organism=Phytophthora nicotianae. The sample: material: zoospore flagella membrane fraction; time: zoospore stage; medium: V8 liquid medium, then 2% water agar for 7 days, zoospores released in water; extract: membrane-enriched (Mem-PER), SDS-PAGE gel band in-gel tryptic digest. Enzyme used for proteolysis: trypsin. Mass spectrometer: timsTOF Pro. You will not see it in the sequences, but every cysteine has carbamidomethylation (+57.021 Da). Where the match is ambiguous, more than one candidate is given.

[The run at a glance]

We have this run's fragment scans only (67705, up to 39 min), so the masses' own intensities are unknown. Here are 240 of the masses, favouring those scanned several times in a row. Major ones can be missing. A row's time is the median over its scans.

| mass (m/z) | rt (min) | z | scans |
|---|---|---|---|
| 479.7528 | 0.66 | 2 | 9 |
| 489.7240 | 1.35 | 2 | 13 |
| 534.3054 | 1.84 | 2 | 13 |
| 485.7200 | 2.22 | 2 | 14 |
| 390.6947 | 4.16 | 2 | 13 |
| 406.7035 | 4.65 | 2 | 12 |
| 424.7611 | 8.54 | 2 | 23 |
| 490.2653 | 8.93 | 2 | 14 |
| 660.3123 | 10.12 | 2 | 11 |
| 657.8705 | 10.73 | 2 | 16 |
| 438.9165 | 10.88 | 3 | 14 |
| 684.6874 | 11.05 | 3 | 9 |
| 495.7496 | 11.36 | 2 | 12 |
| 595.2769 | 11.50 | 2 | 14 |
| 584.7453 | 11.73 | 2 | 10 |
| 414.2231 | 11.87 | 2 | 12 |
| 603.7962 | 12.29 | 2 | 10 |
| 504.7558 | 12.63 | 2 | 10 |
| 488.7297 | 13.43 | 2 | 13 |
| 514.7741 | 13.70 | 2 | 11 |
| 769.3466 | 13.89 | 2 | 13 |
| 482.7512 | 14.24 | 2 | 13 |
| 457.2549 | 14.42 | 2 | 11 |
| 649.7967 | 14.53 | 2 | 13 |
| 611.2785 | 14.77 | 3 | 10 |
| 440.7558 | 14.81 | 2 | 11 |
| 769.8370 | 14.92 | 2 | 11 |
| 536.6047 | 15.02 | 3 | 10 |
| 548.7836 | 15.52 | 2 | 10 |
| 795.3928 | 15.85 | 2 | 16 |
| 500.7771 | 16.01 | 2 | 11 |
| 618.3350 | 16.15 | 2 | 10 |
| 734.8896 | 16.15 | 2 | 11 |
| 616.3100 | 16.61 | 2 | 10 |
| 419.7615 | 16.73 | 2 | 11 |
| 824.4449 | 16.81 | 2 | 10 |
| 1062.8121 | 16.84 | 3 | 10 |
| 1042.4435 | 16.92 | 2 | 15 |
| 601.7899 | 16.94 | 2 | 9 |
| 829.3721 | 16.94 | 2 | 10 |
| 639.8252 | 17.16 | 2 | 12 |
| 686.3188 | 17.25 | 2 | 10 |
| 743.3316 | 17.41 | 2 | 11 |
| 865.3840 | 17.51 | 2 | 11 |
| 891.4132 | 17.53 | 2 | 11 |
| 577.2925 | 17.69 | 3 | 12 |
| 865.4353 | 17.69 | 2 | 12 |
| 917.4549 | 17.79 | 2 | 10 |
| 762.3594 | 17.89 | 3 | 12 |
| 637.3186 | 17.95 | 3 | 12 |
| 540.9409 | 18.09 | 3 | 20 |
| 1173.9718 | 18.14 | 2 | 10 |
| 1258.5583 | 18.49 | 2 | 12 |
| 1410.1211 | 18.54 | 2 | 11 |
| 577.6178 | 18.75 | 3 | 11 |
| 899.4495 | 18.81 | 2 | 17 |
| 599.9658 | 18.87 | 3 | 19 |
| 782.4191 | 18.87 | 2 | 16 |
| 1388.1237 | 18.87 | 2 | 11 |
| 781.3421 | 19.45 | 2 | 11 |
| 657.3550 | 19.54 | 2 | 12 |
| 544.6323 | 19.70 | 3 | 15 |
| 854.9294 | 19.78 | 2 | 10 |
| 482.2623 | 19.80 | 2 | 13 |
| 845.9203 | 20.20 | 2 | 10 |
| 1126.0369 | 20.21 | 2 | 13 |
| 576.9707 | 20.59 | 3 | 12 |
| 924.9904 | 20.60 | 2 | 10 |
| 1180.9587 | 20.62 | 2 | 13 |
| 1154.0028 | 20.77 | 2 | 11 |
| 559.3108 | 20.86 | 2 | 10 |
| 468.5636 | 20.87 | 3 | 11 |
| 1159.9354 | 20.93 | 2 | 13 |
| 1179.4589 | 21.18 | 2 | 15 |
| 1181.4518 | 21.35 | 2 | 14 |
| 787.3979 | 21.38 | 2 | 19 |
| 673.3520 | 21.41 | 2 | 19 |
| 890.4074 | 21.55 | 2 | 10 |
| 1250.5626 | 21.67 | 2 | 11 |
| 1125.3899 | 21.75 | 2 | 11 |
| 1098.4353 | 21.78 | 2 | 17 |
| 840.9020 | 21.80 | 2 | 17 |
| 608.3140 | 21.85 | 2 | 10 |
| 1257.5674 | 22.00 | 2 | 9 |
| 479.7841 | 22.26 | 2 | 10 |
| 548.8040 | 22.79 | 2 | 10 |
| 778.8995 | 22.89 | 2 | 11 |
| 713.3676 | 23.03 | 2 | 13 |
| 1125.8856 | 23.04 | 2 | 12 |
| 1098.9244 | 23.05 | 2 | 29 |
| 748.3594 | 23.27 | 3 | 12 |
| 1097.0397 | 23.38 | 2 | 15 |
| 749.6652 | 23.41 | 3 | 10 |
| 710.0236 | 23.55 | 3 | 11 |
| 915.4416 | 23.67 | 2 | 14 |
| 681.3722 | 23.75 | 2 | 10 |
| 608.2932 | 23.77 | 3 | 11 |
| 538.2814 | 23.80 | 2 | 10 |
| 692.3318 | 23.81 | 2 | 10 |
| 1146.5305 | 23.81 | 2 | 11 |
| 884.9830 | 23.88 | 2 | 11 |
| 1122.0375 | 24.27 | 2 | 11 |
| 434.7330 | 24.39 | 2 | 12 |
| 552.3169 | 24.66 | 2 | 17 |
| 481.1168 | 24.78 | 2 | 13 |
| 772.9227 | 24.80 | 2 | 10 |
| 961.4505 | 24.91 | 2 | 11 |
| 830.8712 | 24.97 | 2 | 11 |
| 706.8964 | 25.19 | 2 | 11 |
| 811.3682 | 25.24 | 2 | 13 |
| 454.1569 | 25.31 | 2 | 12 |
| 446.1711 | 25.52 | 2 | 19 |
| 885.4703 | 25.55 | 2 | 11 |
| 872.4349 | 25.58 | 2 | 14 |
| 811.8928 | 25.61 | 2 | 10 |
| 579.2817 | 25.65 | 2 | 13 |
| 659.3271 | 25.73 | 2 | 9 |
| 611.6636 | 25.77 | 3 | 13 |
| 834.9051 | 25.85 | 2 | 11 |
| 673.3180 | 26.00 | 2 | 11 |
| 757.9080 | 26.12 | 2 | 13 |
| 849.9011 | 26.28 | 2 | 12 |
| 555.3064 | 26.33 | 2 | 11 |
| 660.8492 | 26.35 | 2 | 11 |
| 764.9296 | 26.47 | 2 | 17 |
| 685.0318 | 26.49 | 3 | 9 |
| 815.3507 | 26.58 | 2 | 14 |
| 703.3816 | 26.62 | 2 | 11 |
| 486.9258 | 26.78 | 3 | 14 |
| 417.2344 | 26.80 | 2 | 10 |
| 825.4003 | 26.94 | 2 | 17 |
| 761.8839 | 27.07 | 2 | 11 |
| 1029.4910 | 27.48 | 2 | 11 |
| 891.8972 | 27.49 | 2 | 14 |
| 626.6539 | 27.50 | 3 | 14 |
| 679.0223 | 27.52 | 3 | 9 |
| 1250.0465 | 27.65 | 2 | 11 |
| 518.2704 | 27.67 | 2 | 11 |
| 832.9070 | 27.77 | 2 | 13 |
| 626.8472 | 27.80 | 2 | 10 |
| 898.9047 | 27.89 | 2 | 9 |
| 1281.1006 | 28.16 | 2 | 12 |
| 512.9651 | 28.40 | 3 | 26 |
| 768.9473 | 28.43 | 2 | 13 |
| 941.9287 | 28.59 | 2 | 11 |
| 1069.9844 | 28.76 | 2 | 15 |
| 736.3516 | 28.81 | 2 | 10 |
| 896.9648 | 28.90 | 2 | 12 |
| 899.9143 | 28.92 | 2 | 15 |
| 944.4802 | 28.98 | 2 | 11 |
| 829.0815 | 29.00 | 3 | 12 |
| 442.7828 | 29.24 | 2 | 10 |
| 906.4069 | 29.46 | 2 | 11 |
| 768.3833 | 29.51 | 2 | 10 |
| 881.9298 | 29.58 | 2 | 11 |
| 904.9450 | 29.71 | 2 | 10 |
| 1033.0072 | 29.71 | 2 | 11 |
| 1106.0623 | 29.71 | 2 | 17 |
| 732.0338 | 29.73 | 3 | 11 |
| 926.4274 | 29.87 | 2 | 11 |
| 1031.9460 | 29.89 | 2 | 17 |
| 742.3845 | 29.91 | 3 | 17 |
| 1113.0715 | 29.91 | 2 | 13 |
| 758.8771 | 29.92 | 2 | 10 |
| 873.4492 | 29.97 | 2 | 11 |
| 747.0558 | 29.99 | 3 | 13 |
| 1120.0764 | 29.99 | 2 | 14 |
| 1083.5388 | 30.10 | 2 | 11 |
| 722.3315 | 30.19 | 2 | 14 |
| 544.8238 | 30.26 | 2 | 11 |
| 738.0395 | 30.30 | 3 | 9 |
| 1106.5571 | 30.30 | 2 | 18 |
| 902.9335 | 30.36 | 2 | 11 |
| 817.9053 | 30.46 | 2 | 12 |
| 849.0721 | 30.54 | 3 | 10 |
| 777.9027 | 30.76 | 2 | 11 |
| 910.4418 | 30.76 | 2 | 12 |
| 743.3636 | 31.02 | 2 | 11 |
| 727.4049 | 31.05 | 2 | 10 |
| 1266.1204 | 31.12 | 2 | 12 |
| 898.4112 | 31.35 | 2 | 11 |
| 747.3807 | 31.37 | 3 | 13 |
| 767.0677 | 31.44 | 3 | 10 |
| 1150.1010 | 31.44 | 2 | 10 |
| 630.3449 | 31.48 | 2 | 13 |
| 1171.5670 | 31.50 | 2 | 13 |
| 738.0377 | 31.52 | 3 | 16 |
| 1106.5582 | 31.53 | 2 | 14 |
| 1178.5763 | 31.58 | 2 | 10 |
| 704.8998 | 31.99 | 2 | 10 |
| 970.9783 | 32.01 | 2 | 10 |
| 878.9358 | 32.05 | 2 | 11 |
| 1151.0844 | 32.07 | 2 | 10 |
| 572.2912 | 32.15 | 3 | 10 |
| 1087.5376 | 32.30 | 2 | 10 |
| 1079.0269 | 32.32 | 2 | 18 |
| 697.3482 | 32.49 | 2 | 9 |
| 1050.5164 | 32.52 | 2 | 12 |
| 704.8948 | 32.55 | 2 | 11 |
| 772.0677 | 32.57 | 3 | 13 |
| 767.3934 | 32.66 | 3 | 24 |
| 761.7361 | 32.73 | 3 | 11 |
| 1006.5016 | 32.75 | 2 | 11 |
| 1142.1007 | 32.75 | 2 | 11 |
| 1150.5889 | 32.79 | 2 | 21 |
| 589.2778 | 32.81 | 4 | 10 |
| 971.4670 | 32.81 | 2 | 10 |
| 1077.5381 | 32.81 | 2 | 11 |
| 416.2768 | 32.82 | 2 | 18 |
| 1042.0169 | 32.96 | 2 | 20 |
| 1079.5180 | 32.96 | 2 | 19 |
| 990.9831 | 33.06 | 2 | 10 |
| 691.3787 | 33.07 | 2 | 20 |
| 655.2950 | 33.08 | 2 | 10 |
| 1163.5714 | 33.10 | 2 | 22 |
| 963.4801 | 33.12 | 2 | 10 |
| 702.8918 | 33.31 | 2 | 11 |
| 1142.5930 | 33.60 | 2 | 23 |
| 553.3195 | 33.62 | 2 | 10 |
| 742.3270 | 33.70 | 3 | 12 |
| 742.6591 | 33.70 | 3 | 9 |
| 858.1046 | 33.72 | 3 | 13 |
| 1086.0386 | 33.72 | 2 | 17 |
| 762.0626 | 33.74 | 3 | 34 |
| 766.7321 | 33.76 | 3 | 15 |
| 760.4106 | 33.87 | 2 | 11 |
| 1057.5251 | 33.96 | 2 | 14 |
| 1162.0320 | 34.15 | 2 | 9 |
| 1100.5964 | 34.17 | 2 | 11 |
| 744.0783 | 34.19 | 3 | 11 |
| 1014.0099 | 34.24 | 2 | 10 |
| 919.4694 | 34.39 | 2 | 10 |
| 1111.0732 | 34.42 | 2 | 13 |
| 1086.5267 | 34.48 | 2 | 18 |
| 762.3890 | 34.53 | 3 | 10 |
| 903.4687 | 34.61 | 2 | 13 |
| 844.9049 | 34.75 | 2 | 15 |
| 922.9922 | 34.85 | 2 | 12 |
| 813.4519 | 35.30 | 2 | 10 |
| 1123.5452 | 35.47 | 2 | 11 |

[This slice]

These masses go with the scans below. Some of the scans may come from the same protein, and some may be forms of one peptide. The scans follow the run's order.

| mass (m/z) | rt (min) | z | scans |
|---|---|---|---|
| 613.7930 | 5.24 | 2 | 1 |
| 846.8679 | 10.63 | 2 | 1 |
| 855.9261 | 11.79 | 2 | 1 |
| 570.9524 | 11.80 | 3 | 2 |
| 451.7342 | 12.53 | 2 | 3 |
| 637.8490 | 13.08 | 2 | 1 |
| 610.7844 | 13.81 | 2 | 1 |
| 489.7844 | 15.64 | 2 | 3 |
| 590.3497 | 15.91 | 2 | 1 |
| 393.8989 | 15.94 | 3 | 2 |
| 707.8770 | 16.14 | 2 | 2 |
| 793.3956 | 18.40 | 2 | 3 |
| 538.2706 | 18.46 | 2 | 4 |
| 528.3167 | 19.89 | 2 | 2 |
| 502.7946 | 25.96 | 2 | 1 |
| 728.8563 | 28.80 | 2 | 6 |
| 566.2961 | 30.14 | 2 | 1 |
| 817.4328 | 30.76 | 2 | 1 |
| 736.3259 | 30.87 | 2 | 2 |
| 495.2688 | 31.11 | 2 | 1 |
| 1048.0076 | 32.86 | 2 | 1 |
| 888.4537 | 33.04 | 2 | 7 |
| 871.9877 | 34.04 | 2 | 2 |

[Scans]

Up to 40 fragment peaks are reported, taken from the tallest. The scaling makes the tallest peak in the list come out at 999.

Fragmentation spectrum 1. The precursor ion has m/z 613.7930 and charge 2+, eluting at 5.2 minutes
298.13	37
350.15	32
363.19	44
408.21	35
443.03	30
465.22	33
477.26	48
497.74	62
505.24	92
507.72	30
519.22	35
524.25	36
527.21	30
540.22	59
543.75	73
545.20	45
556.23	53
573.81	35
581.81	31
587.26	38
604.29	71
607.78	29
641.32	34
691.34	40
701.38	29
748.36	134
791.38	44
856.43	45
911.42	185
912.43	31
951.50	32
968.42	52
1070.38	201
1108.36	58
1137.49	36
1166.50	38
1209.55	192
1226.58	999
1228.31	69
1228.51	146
Putative IDs: none found

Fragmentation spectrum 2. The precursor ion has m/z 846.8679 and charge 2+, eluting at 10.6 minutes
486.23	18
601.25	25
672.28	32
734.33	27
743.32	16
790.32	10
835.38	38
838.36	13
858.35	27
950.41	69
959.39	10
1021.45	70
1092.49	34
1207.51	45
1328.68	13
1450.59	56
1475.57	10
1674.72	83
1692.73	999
Putative IDs:
- LEDGADAADTSAGDDAAK	confident
From: Ran-specific GTPase-activating protein 1 (AM587_10008222, A0A0W8DUU1)
Marked peaks: 1692.73 precursor | 1021.45 y11 | 950.41 y10 | 1450.59 y16 | 1207.51 y13 | 835.38 y9 | 1092.49 y12 | 672.28 b7 | 734.33 y8 | 858.35 b9 | 601.25 b6 | 743.32 b8 | 790.32 y17++ | 1475.57 b16 | 959.39 b10

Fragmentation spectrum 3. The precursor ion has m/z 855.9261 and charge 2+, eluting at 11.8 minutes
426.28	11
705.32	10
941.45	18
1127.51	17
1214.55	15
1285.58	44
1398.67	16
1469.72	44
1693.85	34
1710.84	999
Putative IDs:
- LQAIASGEHVNATEDR	probable
From: Glucose-6-phosphate isomerase (L915_01139, W2HNI3)
Marked peaks: 1710.84 precursor | 1469.72 y14 | 1285.58 y12 | 941.45 y8 | 1127.51 y10 | 1398.67 y13 | 1214.55 y11 | 426.28 b4 | 705.32 y6

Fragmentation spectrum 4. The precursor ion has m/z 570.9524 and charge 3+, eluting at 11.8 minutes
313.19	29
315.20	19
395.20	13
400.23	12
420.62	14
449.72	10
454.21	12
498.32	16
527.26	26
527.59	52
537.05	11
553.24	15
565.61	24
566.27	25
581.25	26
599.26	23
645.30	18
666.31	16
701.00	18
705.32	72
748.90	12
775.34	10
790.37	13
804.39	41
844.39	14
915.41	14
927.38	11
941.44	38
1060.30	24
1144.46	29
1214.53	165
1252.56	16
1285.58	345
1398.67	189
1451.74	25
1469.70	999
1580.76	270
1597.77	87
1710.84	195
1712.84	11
Same neutral mass as scan 3, at another charge and at about the same time. Recurring here: that scan's y6, y8, y11, y12, y13 and y14.
Putative IDs:
- LQAIASGEHVNATEDR	confident
From: Glucose-6-phosphate isomerase (L915_01139, W2HNI3)
Marked peaks: 1469.70 y14 | 1285.58 y12 | 1710.84 precursor | 1398.67 y13 | 1214.53 y11 | 1597.77 y15 | 705.32 y6 | 804.39 y7 | 941.44 y8 | 313.19 b3 | 599.26 y11-NH3++ | 790.37 y15-H2O++

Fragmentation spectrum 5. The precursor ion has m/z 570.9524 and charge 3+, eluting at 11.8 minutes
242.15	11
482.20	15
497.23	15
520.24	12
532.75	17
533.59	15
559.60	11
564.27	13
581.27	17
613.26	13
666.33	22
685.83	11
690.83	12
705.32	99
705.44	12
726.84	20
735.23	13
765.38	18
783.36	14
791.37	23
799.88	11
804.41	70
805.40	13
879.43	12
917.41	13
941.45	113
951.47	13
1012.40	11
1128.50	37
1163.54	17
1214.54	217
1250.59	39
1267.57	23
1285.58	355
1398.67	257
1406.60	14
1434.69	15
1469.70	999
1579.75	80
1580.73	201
Same precursor as scan 4 and at about the same time. The peaks in common include that scan's y6, y8, y11, y12, y13 and y14.
Putative IDs:
- LQAIASGEHVNATEDR	probable
From: Glucose-6-phosphate isomerase (L915_01139, W2HNI3)
Marked peaks: 1469.70 y14 | 1285.58 y12 | 1398.67 y13 | 1214.54 y11 | 1580.73 y15-NH3 | 941.45 y8 | 705.32 y6 | 1579.75 y15-H2O | 1267.57 y12-H2O | 726.84 y14-NH3++ | 564.27 y10++ | 690.83 y13-H2O++ | 520.24 y4 | 242.15 b2

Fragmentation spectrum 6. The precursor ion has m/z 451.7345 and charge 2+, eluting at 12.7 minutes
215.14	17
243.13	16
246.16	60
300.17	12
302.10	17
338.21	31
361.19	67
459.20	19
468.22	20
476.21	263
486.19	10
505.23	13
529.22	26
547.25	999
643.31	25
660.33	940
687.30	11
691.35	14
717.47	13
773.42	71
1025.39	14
Putative IDs:
- ELLADDAR	confident
From: Glucose-6-phosphate isomerase (L915_01139, W2HNI3)
Marked peaks: 547.25 y5 | 660.33 y6 | 476.21 y4 | 773.42 y7 | 361.19 y3 | 246.16 y2 | 338.21 b3-H2O | 643.31 y6-NH3 | 302.10 int(ADD) | 215.14 a2 | 243.13 b2

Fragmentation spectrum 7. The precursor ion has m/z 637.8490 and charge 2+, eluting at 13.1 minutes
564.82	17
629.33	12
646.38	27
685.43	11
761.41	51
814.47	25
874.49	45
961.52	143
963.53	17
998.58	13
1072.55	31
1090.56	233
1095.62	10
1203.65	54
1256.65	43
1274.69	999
Putative IDs:
- ALESLDVKK(me)EE	unlikely
- ALESLDVK(me)KEE	unlikely
- ALESLDVKKEE(me)	unlikely
- ALESLDVKKE(me)E	unlikely
Localization is not certain.
From: Ran-specific GTPase-activating protein 1 (AM587_10008222, A0A0W8DUU1)
Marked peaks, assuming the first: 1274.69 precursor | 1090.56 y9 | 961.52 y8 | 1203.65 y10 | 761.41 y6 | 874.49 y7 | 1072.55 y9-H2O | 646.38 y5 | 998.58 b9 | 629.33 precursor-NH3++

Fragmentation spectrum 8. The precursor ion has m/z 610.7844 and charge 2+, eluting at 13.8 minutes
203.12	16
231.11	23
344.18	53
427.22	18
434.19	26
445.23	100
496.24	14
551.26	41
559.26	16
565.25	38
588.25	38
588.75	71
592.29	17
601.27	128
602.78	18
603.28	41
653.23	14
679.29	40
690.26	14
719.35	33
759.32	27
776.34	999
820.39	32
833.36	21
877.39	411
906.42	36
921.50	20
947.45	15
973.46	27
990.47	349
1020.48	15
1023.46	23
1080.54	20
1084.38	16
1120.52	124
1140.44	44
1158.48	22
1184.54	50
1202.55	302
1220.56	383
Putative IDs:
- TELTPNMGSDR	confident
From: Ran-specific GTPase-activating protein 1 (AM587_10008222, A0A0W8DUU1)
Marked peaks: 776.34 y7 | 877.39 y8 | 1220.56 precursor | 990.47 y9 | 445.23 b4 | 344.18 b3 | 551.26 y10-H2O++ | 679.29 y6 | 759.32 y7-NH3 | 427.22 b4-H2O

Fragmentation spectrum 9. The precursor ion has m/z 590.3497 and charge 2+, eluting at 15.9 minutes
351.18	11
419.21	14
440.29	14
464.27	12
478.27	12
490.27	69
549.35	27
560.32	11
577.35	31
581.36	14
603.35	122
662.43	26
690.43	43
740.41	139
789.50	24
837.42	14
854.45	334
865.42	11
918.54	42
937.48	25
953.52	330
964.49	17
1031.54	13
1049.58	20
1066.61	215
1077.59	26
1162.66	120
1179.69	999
Putative IDs:
- ILVNHLVESR	confident
From: Ran-specific GTPase-activating protein 1 (AM587_10008222, A0A0W8DUU1)
Marked peaks: 1179.69 precursor | 854.45 y7 | 953.52 y8 | 1066.61 y9 | 740.41 y6 | 603.35 y5 | 490.27 y4 | 690.43 b6 | 918.54 b8 | 577.35 b5 | 549.35 a5 | 789.50 b7 | 1049.58 y9-NH3 | 419.21 y7-NH3++ | 837.42 y7-NH3 | 440.29 b4 | 351.18 int(VNH) | 560.32 b5-NH3

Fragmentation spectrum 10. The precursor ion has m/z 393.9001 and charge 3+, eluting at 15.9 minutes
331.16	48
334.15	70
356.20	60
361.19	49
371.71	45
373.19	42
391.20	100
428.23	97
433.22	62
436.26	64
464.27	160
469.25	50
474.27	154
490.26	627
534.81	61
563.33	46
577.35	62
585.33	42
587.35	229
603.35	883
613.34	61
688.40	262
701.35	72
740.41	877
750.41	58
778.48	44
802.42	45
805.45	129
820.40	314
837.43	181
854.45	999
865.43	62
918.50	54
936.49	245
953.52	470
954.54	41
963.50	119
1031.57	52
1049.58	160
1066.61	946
Same neutral mass as scan 9, at another charge and at about the same time. The peaks in common include that scan's b5, y4, y5, y6, y7, y8 and y9.
Putative IDs:
- ILVNHLVESR	confident
From: Ran-specific GTPase-activating protein 1 (AM587_10008222, A0A0W8DUU1)
Marked peaks: 854.45 y7 | 1066.61 y9 | 603.35 y5 | 740.41 y6 | 490.26 y4 | 953.52 y8 | 936.49 y8-NH3 | 837.43 y7-NH3 | 1049.58 y9-NH3 | 391.20 y3 | 577.35 b5 | 373.19 y3-H2O | 585.33 y5-H2O

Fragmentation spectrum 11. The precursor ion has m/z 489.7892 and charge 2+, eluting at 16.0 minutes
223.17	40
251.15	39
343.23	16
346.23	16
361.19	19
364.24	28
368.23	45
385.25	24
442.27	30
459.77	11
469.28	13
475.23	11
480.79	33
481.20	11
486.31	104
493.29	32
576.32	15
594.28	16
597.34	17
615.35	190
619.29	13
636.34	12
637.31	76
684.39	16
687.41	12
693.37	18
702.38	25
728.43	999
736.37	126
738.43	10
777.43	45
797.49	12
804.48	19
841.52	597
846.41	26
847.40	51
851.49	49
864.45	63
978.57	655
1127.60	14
Putative IDs:
- HLLETPLR	confident
From: Glucose-6-phosphate isomerase (L915_01139, W2HNI3)
Marked peaks: 728.43 y6 | 978.57 precursor | 841.52 y7 | 615.35 y5 | 486.31 y4 | 368.23 y3-NH3 | 251.15 b2 | 480.79 precursor-H2O++ | 493.29 b4 | 364.24 b3 | 385.25 y3 | 597.34 y5-H2O | 346.23 b3-H2O | 576.32 b5-H2O | 469.28 y4-NH3

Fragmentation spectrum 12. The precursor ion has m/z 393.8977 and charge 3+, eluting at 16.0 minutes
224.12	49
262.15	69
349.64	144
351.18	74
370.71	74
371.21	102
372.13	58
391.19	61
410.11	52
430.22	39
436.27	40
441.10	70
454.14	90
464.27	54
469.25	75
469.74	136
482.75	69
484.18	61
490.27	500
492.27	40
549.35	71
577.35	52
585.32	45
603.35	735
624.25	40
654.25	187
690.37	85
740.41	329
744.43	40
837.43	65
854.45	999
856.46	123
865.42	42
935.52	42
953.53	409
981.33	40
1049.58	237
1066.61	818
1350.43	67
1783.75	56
The same precursor as scan 10 and at about the same time. The peaks in common include that scan's b5, y3, y4, y5, y6, y7, y8 and y9.
Putative IDs:
- ILVNHLVESR	probable
From: Ran-specific GTPase-activating protein 1 (AM587_10008222, A0A0W8DUU1)
Marked peaks: 854.45 y7 | 1066.61 y9 | 603.35 y5 | 490.27 y4 | 953.53 y8 | 740.41 y6 | 1049.58 y9-NH3 | 370.71 y6++ | 351.18 int(VNH) | 262.15 y2 | 837.43 y7-NH3 | 391.19 y3 | 577.35 b5 | 935.52 y8-H2O

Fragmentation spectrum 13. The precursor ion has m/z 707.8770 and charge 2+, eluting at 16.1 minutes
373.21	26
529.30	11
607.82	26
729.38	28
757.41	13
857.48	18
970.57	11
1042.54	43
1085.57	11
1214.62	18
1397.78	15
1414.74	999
Putative IDs:
- SIEDLKAEGVPEK	confident
From: Glucose-6-phosphate isomerase (L915_01139, W2HNI3)
Marked peaks: 1414.74 precursor | 1042.54 b10 | 729.38 y7 | 373.21 y3 | 607.82 y11++ | 857.48 y8 | 1214.62 y11 | 757.41 b7 | 1085.57 y10 | 970.57 y9 | 529.30 y5

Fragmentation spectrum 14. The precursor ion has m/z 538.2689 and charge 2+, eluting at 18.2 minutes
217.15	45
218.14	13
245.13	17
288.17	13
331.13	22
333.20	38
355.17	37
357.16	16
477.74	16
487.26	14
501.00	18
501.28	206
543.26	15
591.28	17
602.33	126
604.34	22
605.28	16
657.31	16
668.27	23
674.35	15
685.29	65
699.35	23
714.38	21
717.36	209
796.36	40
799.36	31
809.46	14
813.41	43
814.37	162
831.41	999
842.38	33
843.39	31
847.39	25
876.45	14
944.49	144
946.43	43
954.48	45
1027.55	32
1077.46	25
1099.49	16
Putative IDs:
- MINDTPAWK	confident
From: Glucose-6-phosphate isomerase (L915_01139, W2HNI3)
Marked peaks: 831.41 y7 | 717.36 y6 | 501.28 y4 | 814.37 y7-NH3 | 944.49 y8 | 602.33 y5 | 333.20 y2 | 699.35 y6-H2O | 331.13 int(NDT) | 245.13 b2

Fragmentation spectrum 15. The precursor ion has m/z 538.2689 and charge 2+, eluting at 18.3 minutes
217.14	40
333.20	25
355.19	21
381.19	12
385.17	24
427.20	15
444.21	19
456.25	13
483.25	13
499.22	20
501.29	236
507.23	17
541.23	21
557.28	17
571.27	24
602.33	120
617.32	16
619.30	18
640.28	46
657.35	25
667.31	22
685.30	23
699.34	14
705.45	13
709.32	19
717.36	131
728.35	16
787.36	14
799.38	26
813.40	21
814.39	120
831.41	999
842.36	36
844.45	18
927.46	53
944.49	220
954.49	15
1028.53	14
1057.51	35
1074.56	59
Same precursor as scan 14 and at about the same time. The peaks in common include scan 14's y2, y4, y5, y6, y7 and y8.
Putative IDs:
- MINDTPAWK	confident
From: Glucose-6-phosphate isomerase (L915_01139, W2HNI3)
Marked peaks: 831.41 y7 | 501.29 y4 | 944.49 y8 | 717.36 y6 | 602.33 y5 | 814.39 y7-NH3 | 927.46 y8-NH3 | 217.14 a2 | 333.20 y2 | 813.40 y7-H2O | 444.21 int(INDT)

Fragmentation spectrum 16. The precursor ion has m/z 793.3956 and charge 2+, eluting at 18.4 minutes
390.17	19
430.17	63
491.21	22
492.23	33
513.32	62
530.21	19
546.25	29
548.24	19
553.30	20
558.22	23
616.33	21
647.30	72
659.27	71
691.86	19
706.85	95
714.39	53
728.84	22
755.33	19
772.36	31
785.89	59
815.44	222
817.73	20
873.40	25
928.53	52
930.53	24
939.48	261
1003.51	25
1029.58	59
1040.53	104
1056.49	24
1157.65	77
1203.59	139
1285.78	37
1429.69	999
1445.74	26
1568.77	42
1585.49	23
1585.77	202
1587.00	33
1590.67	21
Putative IDs:
- GVPEYTPPEETPAAK	probable
From: Transmembrane protein (AM587_10012644, W2L523)
Marked peaks: 1429.69 y13 | 939.48 y9 | 1585.77 precursor | 1203.59 y11 | 1040.53 y10 | 647.30 b6 | 546.25 b5 | 491.21 int(PEYT) | 616.33 y6 | 390.17 int(PEY)

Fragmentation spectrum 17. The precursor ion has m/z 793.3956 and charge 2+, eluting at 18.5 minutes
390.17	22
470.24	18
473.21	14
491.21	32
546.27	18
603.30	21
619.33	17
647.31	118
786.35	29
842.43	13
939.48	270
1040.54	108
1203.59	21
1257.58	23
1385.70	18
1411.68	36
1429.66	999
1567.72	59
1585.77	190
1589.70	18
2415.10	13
Same precursor as scan 16 and at about the same time. The peaks in common include that scan's b6, y9, y10, y11 and y13.
Putative IDs:
- GVPEYTPPEETPAAK	probable
From: Transmembrane protein (AM587_10012644, W2L523)
Marked peaks: 1429.66 y13 | 939.48 y9 | 1585.77 precursor | 647.31 b6 | 1040.54 y10 | 1411.68 y13-H2O | 491.21 int(PEYT) | 1203.59 y11 | 470.24 y9++ | 842.43 y8

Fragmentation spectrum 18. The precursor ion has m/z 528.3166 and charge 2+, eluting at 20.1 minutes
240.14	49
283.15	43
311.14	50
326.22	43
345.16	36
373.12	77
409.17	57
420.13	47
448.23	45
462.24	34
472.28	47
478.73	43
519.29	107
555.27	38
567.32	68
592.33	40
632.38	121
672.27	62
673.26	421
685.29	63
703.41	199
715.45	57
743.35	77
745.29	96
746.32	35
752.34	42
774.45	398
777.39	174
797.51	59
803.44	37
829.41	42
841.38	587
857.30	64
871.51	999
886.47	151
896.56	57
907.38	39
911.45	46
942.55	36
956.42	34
Putative IDs:
- LAPAALSSVAR	confident
From: Inorganic pyrophosphatase 3 (AM588_10010485, A0A0W8DP58)
Marked peaks: 871.51 y9 | 774.45 y8 | 703.41 y7 | 632.38 y6 | 519.29 y5 | 942.55 y10

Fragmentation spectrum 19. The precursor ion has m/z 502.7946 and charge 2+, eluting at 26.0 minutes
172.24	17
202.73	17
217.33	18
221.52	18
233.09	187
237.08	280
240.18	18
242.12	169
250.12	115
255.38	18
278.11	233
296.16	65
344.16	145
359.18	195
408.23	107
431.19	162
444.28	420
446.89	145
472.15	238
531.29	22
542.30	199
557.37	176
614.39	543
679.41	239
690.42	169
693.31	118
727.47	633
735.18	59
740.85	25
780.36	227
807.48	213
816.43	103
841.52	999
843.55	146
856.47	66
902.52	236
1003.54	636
Putative IDs:
- YNLGLPVTK	confident
From: Uncharacterized protein (L915_02493, W2HJ22)
Marked peaks: 841.52 y8 | 727.47 y7 | 614.39 y6 | 444.28 y4 | 278.11 b2 | 557.37 y5 | 431.19 b4-NH3 | 250.12 a2

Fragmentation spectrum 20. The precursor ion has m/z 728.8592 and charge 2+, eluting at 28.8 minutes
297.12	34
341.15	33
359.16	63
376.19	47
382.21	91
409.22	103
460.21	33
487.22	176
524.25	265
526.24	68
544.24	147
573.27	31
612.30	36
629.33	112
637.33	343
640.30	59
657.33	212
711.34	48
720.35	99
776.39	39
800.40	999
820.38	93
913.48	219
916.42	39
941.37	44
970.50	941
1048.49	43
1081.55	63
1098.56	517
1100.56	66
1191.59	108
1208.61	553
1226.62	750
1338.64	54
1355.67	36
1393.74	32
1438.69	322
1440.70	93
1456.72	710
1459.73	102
Putative IDs:
- TEQQGIYLDFSR	confident
From: Glucose-6-phosphate isomerase (L915_01139, W2HNI3)
Marked peaks: 800.40 y6 | 970.50 y8 | 1226.62 y10 | 1456.72 precursor | 1208.61 y10-H2O | 1098.56 y9 | 637.33 y5 | 524.25 y4 | 913.48 y7 | 657.33 b6 | 487.22 b4 | 544.24 b5 | 629.33 a6 | 409.22 y3 | 720.35 precursor-NH3++ | 820.38 b7 | 359.16 b3 | 1081.55 y9-NH3 | 640.30 b6-NH3 | 1338.64 y11-NH3 | 376.19 int(LDF) | 1048.49 b9 | 1355.67 y11 | 341.15 b3-H2O

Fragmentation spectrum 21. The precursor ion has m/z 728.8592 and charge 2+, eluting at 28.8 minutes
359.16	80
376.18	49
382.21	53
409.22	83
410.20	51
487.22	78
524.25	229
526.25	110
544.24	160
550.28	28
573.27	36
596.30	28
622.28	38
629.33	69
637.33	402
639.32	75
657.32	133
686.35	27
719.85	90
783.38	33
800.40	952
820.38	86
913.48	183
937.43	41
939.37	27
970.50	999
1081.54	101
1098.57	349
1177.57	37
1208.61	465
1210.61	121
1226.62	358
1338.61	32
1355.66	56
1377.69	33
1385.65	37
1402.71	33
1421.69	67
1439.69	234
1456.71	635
Same precursor as scan 20 and at about the same time. Shared peaks include scan 20's y4, y5, y6, y7, y8, y9, y10 and y11.
Putative IDs:
- TEQQGIYLDFSR	confident
From: Glucose-6-phosphate isomerase (L915_01139, W2HNI3)
Marked peaks: 970.50 y8 | 800.40 y6 | 1456.71 precursor | 1208.61 y10-H2O | 637.33 y5 | 1226.62 y10 | 1098.57 y9 | 524.25 y4 | 913.48 y7 | 544.24 b5 | 657.32 b6 | 1081.54 y9-NH3 | 719.85 precursor-H2O++ | 820.38 b7 | 409.22 y3 | 359.16 b3 | 487.22 b4 | 639.32 b6-H2O | 629.33 a6 | 1355.66 y11 | 1177.57 b10-H2O | 783.38 y6-NH3

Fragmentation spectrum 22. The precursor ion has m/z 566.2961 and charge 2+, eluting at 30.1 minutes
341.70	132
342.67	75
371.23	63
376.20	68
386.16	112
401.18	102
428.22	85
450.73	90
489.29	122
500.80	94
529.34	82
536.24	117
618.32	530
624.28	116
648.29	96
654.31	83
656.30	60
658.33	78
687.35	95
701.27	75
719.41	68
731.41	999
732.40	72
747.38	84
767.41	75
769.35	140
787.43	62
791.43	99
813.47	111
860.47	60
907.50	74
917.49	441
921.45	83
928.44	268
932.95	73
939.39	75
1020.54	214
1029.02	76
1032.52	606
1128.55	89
Putative IDs:
- VDWLELNSR	confident
From: Intraflagellar transport protein (L915_09735, W2IZB2)
Marked peaks: 731.41 y6 | 1032.52 y8 | 618.32 y5 | 917.49 y7 | 489.29 y4 | 401.18 b3 | 450.73 y7-NH3++

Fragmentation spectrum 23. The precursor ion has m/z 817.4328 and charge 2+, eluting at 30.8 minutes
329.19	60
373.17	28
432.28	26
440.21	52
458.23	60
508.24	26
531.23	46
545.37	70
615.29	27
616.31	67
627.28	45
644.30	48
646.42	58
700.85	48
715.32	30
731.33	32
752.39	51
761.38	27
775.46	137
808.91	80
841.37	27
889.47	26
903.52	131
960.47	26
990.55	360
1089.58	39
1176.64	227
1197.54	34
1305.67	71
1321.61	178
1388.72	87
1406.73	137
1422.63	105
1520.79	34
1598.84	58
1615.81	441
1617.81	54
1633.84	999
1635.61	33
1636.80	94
Putative IDs:
- LNTEWSQETLATLK	confident
From: 3-hydroxyisobutyryl-CoA hydrolase (L914_13691, W2GE15)
Marked peaks: 1633.84 precursor | 990.55 y9 | 1176.64 y10 | 775.46 y7 | 1406.73 y12 | 903.52 y8 | 1388.72 y12-H2O | 808.91 precursor-NH3++ | 1305.67 y11 | 545.37 y5 | 616.31 a5 | 458.23 b4 | 646.42 y6 | 440.21 b4-H2O | 644.30 b5 | 627.28 b5-NH3 | 1520.79 y13 | 731.33 b6 | 841.37 b7-H2O | 432.28 y4

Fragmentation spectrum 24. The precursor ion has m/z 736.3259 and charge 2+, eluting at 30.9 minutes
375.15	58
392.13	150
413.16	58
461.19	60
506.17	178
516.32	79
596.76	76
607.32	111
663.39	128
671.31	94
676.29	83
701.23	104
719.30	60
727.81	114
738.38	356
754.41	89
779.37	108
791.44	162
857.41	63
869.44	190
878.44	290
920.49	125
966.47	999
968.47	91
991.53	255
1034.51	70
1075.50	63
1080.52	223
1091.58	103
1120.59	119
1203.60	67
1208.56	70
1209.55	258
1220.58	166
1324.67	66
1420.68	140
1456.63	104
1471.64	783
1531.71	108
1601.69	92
Putative IDs:
- MMENPDFFEGVR	probable
From: 3-hydroxyisobutyryl-CoA hydrolase (L914_13691, W2GE15)
Marked peaks: 966.47 y8 | 1471.64 precursor | 1209.55 y10 | 1080.52 y9 | 506.17 b4 | 392.13 b3 | 727.81 precursor-NH3++ | 607.32 y5 | 701.23 b6-NH3

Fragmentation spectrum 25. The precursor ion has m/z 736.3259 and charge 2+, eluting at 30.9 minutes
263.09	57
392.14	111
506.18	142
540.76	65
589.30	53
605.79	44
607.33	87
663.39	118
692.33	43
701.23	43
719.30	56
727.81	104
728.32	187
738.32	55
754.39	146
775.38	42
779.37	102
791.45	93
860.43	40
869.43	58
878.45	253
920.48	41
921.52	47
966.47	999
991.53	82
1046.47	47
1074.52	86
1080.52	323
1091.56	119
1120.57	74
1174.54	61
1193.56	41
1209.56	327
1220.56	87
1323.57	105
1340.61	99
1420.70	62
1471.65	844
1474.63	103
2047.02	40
Same precursor as scan 24 and at about the same time. The peaks in common include that scan's b3, b4, y5, y8, y9 and y10.
Putative IDs:
- MMENPDFFEGVR	confident
From: 3-hydroxyisobutyryl-CoA hydrolase (L914_13691, W2GE15)
Marked peaks: 966.47 y8 | 1471.65 precursor | 1209.56 y10 | 1080.52 y9 | 754.39 y6 | 506.18 b4 | 392.14 b3 | 1323.57 y11-NH3 | 727.81 precursor-NH3++ | 1340.61 y11 | 607.33 y5 | 540.76 y9++ | 869.43 y7 | 263.09 b2 | 701.23 b6-NH3

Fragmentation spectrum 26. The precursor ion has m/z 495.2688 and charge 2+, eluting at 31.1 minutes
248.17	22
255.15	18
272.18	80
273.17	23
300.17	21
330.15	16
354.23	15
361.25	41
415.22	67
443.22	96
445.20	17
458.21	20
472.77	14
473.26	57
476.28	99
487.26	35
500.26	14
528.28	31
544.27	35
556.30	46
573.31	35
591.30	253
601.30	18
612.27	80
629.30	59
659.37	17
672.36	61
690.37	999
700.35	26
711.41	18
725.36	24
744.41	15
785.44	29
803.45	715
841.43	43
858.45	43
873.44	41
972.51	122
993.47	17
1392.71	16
Putative IDs:
- WLVDDLTK	confident
From: Glucose-6-phosphate isomerase (L915_01139, W2HNI3)
Marked peaks: 690.37 y6 | 803.45 y7 | 591.30 y5 | 476.28 y4 | 443.22 int(LVDD) | 272.18 a2 | 672.36 y6-H2O | 629.30 b5 | 361.25 y3 | 785.44 y7-H2O | 300.17 b2 | 445.20 int(DDLT)

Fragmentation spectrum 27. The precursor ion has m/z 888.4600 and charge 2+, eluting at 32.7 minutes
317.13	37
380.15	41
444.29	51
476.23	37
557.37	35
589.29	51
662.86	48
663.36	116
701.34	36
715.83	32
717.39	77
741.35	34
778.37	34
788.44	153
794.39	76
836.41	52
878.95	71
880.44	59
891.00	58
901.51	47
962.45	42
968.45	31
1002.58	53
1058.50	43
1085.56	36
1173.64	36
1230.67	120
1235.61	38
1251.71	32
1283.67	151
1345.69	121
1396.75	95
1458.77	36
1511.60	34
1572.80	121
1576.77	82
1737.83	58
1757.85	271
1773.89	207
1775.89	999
Putative IDs: unidentified

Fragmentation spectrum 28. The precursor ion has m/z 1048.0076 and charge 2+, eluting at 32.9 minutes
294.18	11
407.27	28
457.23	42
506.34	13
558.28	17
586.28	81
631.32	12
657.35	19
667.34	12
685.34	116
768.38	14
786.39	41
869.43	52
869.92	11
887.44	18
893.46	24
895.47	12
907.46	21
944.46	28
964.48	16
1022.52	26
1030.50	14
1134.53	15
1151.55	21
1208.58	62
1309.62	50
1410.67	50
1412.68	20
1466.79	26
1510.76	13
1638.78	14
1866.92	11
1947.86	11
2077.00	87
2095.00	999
Putative IDs:
- LDEVEVTTGEEEEEVIFK	confident
From: Ran-specific GTPase-activating protein 1 (AM587_10008222, A0A0W8DUU1)
Marked peaks: 2095.00 precursor | 685.34 b6 | 586.28 b5 | 1208.58 y10 | 869.43 y15++ | 1309.62 y11 | 1410.67 y12 | 457.23 b4 | 786.39 b7 | 944.46 b9 | 407.27 y3 | 1022.52 y8 | 893.46 y7 | 1151.55 y9 | 657.35 a6 | 887.44 b8 | 558.28 a5 | 1134.53 y9-NH3 | 768.38 b7-H2O | 1638.78 y14 | 506.34 y4 | 667.34 b6-H2O | 294.18 y2

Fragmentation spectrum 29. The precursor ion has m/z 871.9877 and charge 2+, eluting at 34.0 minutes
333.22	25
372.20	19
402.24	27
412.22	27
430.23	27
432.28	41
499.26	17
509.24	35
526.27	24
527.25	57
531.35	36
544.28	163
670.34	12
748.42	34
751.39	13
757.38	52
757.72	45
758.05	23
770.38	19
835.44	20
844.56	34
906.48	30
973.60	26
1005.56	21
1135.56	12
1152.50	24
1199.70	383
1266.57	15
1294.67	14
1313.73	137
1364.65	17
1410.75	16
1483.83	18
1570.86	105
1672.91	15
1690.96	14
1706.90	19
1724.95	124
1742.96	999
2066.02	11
Putative IDs:
- ATSGLNPEETLVVVVSK	confident
From: Glucose-6-phosphate isomerase (L915_01139, W2HNI3)
Marked peaks: 1742.96 precursor | 1199.70 y11 | 544.28 b6 | 1313.73 y12 | 1570.86 y15 | 527.25 b6-NH3 | 432.28 y4 | 531.35 y5 | 844.56 y8 | 402.24 a5 | 430.23 b5 | 412.22 b5-H2O | 973.60 y9 | 526.27 b6-H2O | 770.38 b8 | 1483.83 y14 | 1410.75 b14 | 1294.67 b13-NH3

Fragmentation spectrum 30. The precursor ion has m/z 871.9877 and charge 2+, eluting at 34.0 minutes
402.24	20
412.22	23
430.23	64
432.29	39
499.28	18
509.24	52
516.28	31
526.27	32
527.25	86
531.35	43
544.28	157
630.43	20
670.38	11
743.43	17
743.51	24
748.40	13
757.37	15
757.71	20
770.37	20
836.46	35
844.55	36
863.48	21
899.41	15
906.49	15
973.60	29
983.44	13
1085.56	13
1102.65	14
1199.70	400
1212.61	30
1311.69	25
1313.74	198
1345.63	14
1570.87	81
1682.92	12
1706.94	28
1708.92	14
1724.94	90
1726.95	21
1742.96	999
Same precursor as scan 29 and at about the same time. Recurring here: that scan's b8, y4, y5, y8, y9, y11, y12 and y15.
Putative IDs:
- ATSGLNPEETLVVVVSK	confident
From: Glucose-6-phosphate isomerase (L915_01139, W2HNI3)
Marked peaks: 1742.96 precursor | 1199.70 y11 | 1313.74 y12 | 544.28 b6 | 527.25 b6-NH3 | 1570.87 y15 | 430.23 b5 | 531.35 y5 | 432.29 y4 | 844.55 y8 | 836.46 y16++ | 526.27 b6-H2O | 516.28 a6 | 1212.61 b12 | 973.60 y9 | 1311.69 b13 | 743.51 y7 | 412.22 b5-H2O | 863.48 precursor-NH3++ | 630.43 y6 | 770.37 b8 | 402.24 a5 | 899.41 b9 | 1102.65 y10 | 983.44 b10-NH3

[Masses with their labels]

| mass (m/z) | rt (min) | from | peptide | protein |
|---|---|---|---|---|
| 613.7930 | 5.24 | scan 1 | no label | - |
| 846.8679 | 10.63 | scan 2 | LEDGADAADTSAGDDAAK | Ran-specific GTPase-activating protein 1 (A0A0W8DUU1) |
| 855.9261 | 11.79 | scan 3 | LQAIASGEHVNATEDR | Glucose-6-phosphate isomerase (W2HNI3) |
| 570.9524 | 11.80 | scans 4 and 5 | LQAIASGEHVNATEDR | Glucose-6-phosphate isomerase (W2HNI3) |
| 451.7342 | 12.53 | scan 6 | ELLADDAR | Glucose-6-phosphate isomerase (W2HNI3) |
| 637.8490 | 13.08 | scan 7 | ALESLDVKK(me)EE (site uncertain) | Ran-specific GTPase-activating protein 1 (A0A0W8DUU1) |
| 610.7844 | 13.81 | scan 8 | TELTPNMGSDR | Ran-specific GTPase-activating protein 1 (A0A0W8DUU1) |
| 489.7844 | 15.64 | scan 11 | HLLETPLR | Glucose-6-phosphate isomerase (W2HNI3) |
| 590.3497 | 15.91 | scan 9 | ILVNHLVESR | Ran-specific GTPase-activating protein 1 (A0A0W8DUU1) |
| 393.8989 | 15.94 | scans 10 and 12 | ILVNHLVESR | Ran-specific GTPase-activating protein 1 (A0A0W8DUU1) |
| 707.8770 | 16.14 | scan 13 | SIEDLKAEGVPEK | Glucose-6-phosphate isomerase (W2HNI3) |
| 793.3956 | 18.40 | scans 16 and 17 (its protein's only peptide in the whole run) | GVPEYTPPEETPAAK | Transmembrane protein (W2L523) (rests on one peptide) |
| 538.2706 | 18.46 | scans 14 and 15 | MINDTPAWK | Glucose-6-phosphate isomerase (W2HNI3) |
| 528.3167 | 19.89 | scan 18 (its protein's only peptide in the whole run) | LAPAALSSVAR | Inorganic pyrophosphatase 3 (A0A0W8DP58) (rests on one peptide) |
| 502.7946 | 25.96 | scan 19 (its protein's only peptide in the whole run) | YNLGLPVTK | Uncharacterized protein (W2HJ22) (rests on one peptide) |
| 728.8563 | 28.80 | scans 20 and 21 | TEQQGIYLDFSR | Glucose-6-phosphate isomerase (W2HNI3) |
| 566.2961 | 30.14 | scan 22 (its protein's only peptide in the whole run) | VDWLELNSR | Intraflagellar transport protein (W2IZB2) (rests on one peptide) |
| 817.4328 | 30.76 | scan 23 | LNTEWSQETLATLK | 3-hydroxyisobutyryl-CoA hydrolase (W2GE15) |
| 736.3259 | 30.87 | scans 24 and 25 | MMENPDFFEGVR | 3-hydroxyisobutyryl-CoA hydrolase (W2GE15) |
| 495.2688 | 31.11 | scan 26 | WLVDDLTK | Glucose-6-phosphate isomerase (W2HNI3) |
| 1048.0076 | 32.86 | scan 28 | LDEVEVTTGEEEEEVIFK | Ran-specific GTPase-activating protein 1 (A0A0W8DUU1) |
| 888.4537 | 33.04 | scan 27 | no label | - |
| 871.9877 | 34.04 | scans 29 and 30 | ATSGLNPEETLVVVVSK | Glucose-6-phosphate isomerase (W2HNI3) |

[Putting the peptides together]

- Scans 2, 7, 8, 9, 10, 12 and 28: 5 peptides of Ran-specific GTPase-activating protein 1 (AM587_10008222, A0A0W8DUU1). These scans cover residues 41-58, 111-131 and 177-205 of its 205 residues.
- Scans 3, 4, 5, 6, 11, 13, 14, 15, 20, 21, 26, 29 and 30: 8 peptides of Glucose-6-phosphate isomerase (L915_01139, W2HNI3). These scans cover residues 1-9, 25-32, 38-49, 73-88, 192-208, 225-232, 309-316 and 447-459 of its 556 residues.
- Scans 23, 24 and 25: 2 peptides of 3-hydroxyisobutyryl-CoA hydrolase (L914_13691, W2GE15). These scans cover residues 315-328 and 364-375 of its 427 residues.